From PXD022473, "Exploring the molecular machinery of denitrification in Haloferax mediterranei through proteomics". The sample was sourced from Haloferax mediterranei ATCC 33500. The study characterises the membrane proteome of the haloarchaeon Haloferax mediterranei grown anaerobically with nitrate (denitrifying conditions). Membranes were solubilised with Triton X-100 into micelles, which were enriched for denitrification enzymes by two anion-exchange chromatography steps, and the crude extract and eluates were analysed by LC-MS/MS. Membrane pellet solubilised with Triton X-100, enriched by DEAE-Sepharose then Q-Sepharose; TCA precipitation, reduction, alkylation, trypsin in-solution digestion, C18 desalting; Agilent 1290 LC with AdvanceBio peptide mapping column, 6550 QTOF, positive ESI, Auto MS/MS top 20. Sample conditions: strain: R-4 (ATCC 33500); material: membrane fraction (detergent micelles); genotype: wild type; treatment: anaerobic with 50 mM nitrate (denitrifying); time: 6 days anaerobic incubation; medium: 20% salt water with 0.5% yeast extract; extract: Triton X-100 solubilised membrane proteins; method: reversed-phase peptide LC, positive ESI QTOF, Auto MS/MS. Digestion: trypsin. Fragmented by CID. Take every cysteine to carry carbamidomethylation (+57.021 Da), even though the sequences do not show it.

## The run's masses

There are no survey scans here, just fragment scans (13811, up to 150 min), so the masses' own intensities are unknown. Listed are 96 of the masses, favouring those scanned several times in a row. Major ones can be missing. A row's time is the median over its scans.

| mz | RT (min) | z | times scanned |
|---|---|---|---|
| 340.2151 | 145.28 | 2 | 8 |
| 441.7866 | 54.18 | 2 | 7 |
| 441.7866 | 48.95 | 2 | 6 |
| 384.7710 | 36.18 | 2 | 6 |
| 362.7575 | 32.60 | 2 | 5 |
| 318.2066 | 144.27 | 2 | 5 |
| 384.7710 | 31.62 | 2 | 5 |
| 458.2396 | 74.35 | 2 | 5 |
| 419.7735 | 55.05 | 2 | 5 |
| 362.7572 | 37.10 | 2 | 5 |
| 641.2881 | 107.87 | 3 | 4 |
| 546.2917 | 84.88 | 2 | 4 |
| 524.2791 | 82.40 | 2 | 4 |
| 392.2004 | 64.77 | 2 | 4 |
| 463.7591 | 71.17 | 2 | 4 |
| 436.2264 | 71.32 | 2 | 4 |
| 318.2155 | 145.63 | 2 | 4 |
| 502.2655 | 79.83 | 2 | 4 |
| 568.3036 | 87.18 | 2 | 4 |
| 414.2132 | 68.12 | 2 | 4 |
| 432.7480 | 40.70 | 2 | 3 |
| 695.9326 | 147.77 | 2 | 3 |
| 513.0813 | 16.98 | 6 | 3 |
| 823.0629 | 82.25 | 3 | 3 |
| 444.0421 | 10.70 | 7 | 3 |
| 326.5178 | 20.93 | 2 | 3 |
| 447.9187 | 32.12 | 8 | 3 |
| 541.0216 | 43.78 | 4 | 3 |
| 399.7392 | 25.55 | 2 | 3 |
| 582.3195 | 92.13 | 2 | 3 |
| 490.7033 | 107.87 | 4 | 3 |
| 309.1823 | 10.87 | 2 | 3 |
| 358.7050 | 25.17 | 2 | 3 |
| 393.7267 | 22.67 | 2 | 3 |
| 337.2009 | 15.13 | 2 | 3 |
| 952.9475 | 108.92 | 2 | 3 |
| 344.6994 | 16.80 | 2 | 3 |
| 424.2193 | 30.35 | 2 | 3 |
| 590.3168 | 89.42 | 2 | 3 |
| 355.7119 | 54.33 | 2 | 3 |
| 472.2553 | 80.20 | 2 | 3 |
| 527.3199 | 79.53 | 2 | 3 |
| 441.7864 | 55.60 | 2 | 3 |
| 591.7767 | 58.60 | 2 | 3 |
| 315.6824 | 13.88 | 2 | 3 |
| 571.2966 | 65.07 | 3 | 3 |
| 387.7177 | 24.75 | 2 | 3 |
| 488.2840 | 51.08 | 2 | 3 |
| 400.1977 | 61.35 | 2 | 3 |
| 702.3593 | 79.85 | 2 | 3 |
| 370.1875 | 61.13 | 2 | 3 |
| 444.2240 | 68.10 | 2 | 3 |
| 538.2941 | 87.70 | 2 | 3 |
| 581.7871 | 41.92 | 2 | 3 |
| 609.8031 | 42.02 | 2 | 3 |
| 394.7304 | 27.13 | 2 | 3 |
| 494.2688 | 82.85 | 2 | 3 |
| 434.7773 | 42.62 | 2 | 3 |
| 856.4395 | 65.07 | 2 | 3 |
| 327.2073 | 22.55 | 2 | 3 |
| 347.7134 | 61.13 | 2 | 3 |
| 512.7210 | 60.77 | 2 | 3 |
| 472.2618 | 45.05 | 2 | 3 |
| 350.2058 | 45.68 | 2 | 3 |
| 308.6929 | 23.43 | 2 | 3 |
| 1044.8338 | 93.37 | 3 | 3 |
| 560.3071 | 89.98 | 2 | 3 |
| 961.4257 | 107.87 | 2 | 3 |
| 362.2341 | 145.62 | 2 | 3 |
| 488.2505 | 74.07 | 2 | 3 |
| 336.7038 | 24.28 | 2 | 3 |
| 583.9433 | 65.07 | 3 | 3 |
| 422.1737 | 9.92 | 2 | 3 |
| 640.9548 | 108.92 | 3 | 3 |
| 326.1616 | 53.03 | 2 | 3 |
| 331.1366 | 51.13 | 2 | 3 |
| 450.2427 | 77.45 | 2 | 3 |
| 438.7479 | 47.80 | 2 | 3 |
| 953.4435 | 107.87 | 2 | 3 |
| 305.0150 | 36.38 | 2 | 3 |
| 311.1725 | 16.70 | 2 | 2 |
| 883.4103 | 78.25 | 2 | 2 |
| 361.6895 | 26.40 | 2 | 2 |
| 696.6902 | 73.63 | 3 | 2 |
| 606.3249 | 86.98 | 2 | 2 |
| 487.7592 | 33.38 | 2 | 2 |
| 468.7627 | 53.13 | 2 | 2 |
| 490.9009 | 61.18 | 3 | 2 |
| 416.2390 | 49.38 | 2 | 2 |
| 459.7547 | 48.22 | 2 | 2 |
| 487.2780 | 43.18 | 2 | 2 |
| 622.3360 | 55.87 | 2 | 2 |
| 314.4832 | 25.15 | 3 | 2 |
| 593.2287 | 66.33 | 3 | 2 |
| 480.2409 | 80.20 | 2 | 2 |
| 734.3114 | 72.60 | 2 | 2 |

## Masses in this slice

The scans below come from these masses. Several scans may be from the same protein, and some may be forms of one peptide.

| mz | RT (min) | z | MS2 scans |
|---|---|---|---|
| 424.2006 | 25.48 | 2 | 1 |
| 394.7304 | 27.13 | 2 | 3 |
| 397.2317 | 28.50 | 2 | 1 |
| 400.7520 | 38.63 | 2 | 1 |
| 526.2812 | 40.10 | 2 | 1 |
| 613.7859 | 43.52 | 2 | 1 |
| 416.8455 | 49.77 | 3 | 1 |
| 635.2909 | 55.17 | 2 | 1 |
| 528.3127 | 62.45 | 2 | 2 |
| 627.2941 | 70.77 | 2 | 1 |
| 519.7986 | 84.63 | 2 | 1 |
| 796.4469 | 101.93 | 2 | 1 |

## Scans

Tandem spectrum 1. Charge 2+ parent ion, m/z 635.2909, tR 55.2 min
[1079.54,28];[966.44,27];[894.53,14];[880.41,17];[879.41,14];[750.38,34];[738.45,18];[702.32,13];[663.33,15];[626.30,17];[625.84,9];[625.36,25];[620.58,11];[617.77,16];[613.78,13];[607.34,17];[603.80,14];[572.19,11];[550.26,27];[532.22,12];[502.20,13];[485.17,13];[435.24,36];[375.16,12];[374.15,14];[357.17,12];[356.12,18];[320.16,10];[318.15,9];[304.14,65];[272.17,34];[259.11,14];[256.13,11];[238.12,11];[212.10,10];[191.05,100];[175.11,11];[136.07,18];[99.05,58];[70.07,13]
Matched peaks:
272.17  y2 +PR
435.24  y3 +Y
550.26  y4 +D
750.38  y6 +SI
879.41  y7 +E
966.44  y8 +S
1079.54  y9 +L
191.05  b1 +(+43.01)-M(+15.99)
304.14  b2 +L
502.20  b4-H2O
702.32  b6-H2O
626.30  precursor-H2O++
70.07  P immonium
136.07  Y immonium
Best hit: (+43.01)-M(+15.99)LSESIDYPR - 90%
Source protein: DUF4013 domain-containing protein (HFX_2876, I3R8I6)

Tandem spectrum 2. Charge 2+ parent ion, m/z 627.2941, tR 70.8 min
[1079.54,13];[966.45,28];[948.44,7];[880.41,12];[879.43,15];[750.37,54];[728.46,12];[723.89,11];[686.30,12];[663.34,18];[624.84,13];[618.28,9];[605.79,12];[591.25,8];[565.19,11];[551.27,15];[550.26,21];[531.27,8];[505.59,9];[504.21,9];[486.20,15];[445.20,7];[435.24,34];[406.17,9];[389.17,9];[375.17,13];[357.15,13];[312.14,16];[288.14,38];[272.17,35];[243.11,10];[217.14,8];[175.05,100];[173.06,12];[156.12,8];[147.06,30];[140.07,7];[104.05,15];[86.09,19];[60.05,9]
Against scan 1, the neutral mass is about 15.99 Da lighter. The peaks in common include that scan's y2, y3, y4, y6, y7, y8 and y9. Moved by the same mass: that scan's b1 to 175.05, b2 to 288.14.
Matched peaks:
272.17  y2 +PR
435.24  y3 +Y
550.26  y4 +D
663.34  y5 +I
750.37  y6 +S
879.43  y7 +E
966.45  y8 +S
1079.54  y9 +L
175.05  b1 +(+43.01)-M
288.14  b2 +L
375.17  b3 +S
504.21  b4 +E
591.25  b5 +S
948.44  y8-H2O
531.27  y9-H2O++
357.15  b3-H2O
486.20  b4-H2O
147.06  a1
60.05  S immonium
86.09  L/I immonium
104.05  M immonium
Best hit: (+43.01)-MLSESIDYPR - 90%
Source protein: DUF4013 domain-containing protein (HFX_2876, I3R8I6)

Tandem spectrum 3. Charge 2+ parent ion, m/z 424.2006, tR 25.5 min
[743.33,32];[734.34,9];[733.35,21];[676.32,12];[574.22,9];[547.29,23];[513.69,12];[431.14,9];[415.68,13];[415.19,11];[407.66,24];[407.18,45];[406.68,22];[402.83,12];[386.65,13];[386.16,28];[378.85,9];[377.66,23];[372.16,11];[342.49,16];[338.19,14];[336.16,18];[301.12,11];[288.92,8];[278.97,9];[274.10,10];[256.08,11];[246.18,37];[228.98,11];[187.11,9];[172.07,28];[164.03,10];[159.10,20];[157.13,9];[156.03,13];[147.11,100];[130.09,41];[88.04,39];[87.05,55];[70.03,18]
Matched peaks:
147.11  y1 +K
246.18  y2 +V
547.29  y4 +DW
676.32  y5 +E
733.35  y6 +G
172.07  b2 +NG
301.12  b3 +E
130.09  y1-NH3
87.05  a1
415.68  precursor-NH3++
Best hit: NGEDWVK - 99%
Source protein: DUF4013 domain-containing protein (HFX_2876, I3R8I6)

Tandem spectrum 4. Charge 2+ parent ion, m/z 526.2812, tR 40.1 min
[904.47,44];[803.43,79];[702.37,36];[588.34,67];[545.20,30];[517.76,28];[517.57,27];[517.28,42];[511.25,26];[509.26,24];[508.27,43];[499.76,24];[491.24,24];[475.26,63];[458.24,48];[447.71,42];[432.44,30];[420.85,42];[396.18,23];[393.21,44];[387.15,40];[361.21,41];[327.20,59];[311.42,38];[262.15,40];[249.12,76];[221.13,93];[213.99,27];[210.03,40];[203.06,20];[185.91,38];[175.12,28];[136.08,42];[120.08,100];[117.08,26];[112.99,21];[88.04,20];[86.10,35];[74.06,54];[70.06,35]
Matched peaks:
175.12  y1 +R
262.15  y2 +S
361.21  y3 +V
475.26  y4 +N
588.34  y5 +L
702.37  y6 +N
803.43  y7 +T
904.47  y8 +T
249.12  b2 +FT
458.24  y4-NH3
393.21  y7-H2O++
221.13  a2
517.28  precursor-H2O++
517.76  precursor-NH3++
327.20  internal LNV
74.06  T immonium
86.10  L/I immonium
120.08  F immonium
Best hit: FTTNLNVSR - 99%
Source protein: Threonine aldolase (gly1, I3R179)

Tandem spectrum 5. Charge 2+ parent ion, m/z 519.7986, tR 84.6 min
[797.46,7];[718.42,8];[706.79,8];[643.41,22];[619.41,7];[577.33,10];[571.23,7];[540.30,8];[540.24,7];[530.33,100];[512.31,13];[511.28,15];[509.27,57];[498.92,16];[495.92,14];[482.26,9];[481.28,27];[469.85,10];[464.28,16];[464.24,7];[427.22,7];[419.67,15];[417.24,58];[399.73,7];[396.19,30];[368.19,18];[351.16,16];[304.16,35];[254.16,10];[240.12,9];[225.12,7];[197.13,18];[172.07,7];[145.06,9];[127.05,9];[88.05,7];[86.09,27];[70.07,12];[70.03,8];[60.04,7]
Matched peaks:
304.16  y2 +ER
417.24  y3 +L
530.33  y4 +L
643.41  y5 +I
464.28  y8++ +LGN
396.19  b4
509.27  b5 +I
512.31  y4-H2O
797.46  y7-NH3
718.42  b7-NH3
197.13  a2
368.19  a4
481.28  a5
511.28  precursor-NH3++
86.09  L/I immonium
Best hit: (-17.03)-QLGNILLER - 99%
Source protein: Small ribosomal subunit protein eS17 (rps17E, I3R7F4)

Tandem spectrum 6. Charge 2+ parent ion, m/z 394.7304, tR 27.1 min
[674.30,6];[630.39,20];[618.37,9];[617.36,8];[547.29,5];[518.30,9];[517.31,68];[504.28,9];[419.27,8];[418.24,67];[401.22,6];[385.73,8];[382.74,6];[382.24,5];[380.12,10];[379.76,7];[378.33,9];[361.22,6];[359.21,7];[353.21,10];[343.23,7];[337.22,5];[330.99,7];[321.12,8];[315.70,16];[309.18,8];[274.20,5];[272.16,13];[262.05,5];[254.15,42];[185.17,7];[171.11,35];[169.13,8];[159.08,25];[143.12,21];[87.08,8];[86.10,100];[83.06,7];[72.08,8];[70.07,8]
Matched peaks:
361.22  y3 +SVR
418.24  y4 +G
517.31  y5 +V
630.39  y6 +I
315.70  y6++
159.08  b2 +AS
272.16  b3 +I
401.22  y4-NH3
254.15  b3-H2O
353.21  b4-H2O
385.73  precursor-H2O++
72.08  V immonium
86.10  L/I immonium
Best hit: ASIVGSVR - 85%
Source protein: Cation transporter (mnhE, I3R3H2)

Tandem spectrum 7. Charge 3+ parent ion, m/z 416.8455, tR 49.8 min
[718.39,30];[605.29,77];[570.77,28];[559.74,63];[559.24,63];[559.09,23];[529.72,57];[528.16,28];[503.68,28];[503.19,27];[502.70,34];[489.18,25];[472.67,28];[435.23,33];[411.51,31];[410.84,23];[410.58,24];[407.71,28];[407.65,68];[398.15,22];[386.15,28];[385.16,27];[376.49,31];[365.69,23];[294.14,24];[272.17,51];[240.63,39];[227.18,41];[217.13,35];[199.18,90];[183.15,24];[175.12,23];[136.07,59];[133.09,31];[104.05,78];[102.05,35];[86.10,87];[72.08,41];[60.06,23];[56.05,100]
Matched peaks:
175.12  y1 +R
272.17  y2 +P
435.23  y3 +Y
502.70  y8++
559.24  y9++ +L
217.13  a2
410.84  precursor-H2O+++
86.10  L/I immonium
104.05  M immonium
136.07  Y immonium
559.74  y9++ iso1
Best hit: MLSESIDYPR, carrying a calcium ion in place of two protons (+37.947 Da) at an undetermined site - 90%
Source protein: DUF4013 domain-containing protein (HFX_2876, I3R8I6)

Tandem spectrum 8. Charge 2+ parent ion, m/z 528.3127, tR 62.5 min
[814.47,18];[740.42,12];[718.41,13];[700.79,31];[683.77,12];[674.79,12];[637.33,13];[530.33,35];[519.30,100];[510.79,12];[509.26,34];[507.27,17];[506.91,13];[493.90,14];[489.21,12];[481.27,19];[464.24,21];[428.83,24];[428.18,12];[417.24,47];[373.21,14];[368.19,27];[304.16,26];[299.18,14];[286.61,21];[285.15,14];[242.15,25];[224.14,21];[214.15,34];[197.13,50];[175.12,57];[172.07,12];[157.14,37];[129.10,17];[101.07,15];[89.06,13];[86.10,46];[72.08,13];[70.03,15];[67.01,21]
Compared with scan 5, the neutral mass is about 17.03 Da heavier. Shared peaks include that scan's y2, y3 and y4.
Matched peaks:
175.12  y1 +R
304.16  y2 +E
417.24  y3 +L
530.33  y4 +L
814.47  y7 +GNI
242.15  b2 +QL
299.18  b3 +G
740.42  y6-NH3
224.14  b2-H2O
509.26  b5-NH3
101.07  a1
214.15  a2
519.30  precursor-H2O++
172.07  internal GN
285.15  internal LGN
86.10  L/I immonium
Best hit: QLGNILLER - 99%
Source protein: Small ribosomal subunit protein eS17 (rps17E, I3R7F4)

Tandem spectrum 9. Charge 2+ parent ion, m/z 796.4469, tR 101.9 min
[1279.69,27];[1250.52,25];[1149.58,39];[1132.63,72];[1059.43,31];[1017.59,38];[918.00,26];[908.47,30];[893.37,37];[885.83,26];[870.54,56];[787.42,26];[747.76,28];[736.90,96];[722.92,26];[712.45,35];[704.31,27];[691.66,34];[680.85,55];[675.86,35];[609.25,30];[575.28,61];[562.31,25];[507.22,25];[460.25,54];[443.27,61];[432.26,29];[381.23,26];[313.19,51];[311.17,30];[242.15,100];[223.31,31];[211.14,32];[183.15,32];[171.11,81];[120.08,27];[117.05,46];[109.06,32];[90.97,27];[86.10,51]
Matched peaks:
870.54  y8
1017.59  y9 +F
1132.63  y10 +D
1279.69  y11 +F
675.86  y12++ +A
171.11  b2 +IG
242.15  b3 +A
313.19  b4 +A
460.25  b5 +F
575.28  b6 +D
1149.58  b11
432.26  a5
211.14  internal PI
86.10  L/I immonium
120.08  F immonium
Best hit: IGAAFDFGTLRPILT - 99%
Source protein: DUF4013 domain-containing protein (HFX_2876, I3R8I6)

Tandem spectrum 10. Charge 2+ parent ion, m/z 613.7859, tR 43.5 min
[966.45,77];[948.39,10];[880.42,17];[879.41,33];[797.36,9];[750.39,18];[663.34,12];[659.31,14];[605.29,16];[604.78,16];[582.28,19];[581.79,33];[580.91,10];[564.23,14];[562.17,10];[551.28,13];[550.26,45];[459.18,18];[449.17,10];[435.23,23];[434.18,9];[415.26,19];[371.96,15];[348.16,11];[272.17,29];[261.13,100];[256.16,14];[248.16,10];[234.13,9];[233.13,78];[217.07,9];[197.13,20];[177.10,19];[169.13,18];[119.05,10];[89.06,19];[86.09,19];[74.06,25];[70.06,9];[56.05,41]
Relative to scan 1, this peptide measures about 43.01 Da lighter. The peaks in common include that scan's y2, y3, y4, y6, y7 and y8. Moved by the same mass: scan 1's b2 to 261.13.
Matched peaks:
272.17  y2 +PR
435.23  y3 +Y
550.26  y4 +D
663.34  y5 +I
750.39  y6 +S
879.41  y7 +E
966.45  y8 +S
261.13  b2 +M(+15.99)L
348.16  b3 +S
564.23  b5 +ES
197.13  b2-CH4SO
659.31  b6-H2O
233.13  a2
581.79  precursor-CH4SO++
604.78  precursor-H2O++
605.29  precursor-NH3++
70.06  P immonium
86.09  L/I immonium
Best hit: M(+15.99)LSESIDYPR - 99%
Source protein: DUF4013 domain-containing protein (HFX_2876, I3R8I6)

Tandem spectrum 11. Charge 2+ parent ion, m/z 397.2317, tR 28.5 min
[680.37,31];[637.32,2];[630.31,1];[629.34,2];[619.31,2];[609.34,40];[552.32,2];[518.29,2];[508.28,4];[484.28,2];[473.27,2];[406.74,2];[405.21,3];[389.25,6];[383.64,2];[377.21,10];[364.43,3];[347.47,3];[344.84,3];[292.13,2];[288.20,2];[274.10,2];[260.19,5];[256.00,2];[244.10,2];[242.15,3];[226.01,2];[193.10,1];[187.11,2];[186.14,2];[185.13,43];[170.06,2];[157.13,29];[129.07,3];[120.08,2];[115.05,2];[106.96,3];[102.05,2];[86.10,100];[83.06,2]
Matched peaks:
389.25  y3 +ITR
552.32  y4 +Y
609.34  y5 +G
680.37  y6 +A
185.13  b2 +IA
242.15  b3 +G
405.21  b4 +Y
518.29  b5 +I
157.13  a2
377.21  a4
129.07  internal AG
292.13  internal AGY
86.10  L/I immonium
Best hit: IAGYITR - 95%
Source protein: Small ribosomal subunit protein eS17 (rps17E, I3R7F4)

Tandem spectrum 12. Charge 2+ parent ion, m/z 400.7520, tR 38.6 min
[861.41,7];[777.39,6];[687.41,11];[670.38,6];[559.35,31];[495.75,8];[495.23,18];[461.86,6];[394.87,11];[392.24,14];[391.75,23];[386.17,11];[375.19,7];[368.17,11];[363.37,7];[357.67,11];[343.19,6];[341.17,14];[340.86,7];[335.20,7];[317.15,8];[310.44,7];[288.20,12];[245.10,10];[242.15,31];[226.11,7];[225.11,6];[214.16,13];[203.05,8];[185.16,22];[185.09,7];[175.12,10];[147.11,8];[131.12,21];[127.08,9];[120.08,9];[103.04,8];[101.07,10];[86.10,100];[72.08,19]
Matched peaks:
175.12  y1 +R
288.20  y2 +L
559.35  y5 +TGL
687.41  y6 +Q
242.15  b2 +IQ
343.19  b3 +T
670.38  y6-NH3
335.20  y6-H2O++
214.16  a2
391.75  precursor-H2O++
392.24  precursor-NH3++
86.10  L/I immonium
101.07  Q immonium
Best hit: IQTGLLR - 98%
Source protein: DUF4040 domain-containing protein (nuoL, I3R3H6)

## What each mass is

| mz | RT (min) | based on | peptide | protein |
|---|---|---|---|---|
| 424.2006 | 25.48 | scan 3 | NGEDWVK | DUF4013 domain-containing protein (I3R8I6) |
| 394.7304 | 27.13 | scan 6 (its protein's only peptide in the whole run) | ASIVGSVR | mnhE (rests on one peptide) |
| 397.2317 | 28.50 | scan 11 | IAGYITR | rps17E |
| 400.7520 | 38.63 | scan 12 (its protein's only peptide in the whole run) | IQTGLLR | nuoL (rests on one peptide) |
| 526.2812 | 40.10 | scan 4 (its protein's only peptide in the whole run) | FTTNLNVSR | gly1 (rests on one peptide) |
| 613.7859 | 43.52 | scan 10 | M(+15.99)LSESIDYPR | DUF4013 domain-containing protein (I3R8I6) |
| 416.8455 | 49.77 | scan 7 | MLSESIDYPR with a calcium ion in place of two protons (+37.947 Da) (unlocalised) | DUF4013 domain-containing protein (I3R8I6) |
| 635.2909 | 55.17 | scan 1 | (+43.01)-M(+15.99)LSESIDYPR | DUF4013 domain-containing protein (I3R8I6) |
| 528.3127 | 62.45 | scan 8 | QLGNILLER | rps17E |
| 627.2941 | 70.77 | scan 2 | (+43.01)-MLSESIDYPR | DUF4013 domain-containing protein (I3R8I6) |
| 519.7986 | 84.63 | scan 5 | (-17.03)-QLGNILLER | rps17E |
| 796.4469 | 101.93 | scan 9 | IGAAFDFGTLRPILT | DUF4013 domain-containing protein (I3R8I6) |

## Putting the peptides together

- Scans 1, 2, 3, 7, 9 and 10: 3 peptides of DUF4013 domain-containing protein (HFX_2876, I3R8I6). These scans cover residues 1-17 and 146-160 of its 240 residues.
- Scans 5, 8 and 11: 2 peptides of Small ribosomal subunit protein eS17 (rps17E, I3R7F4). These scans cover residues 10-18 and 49-55 of its 62 residues.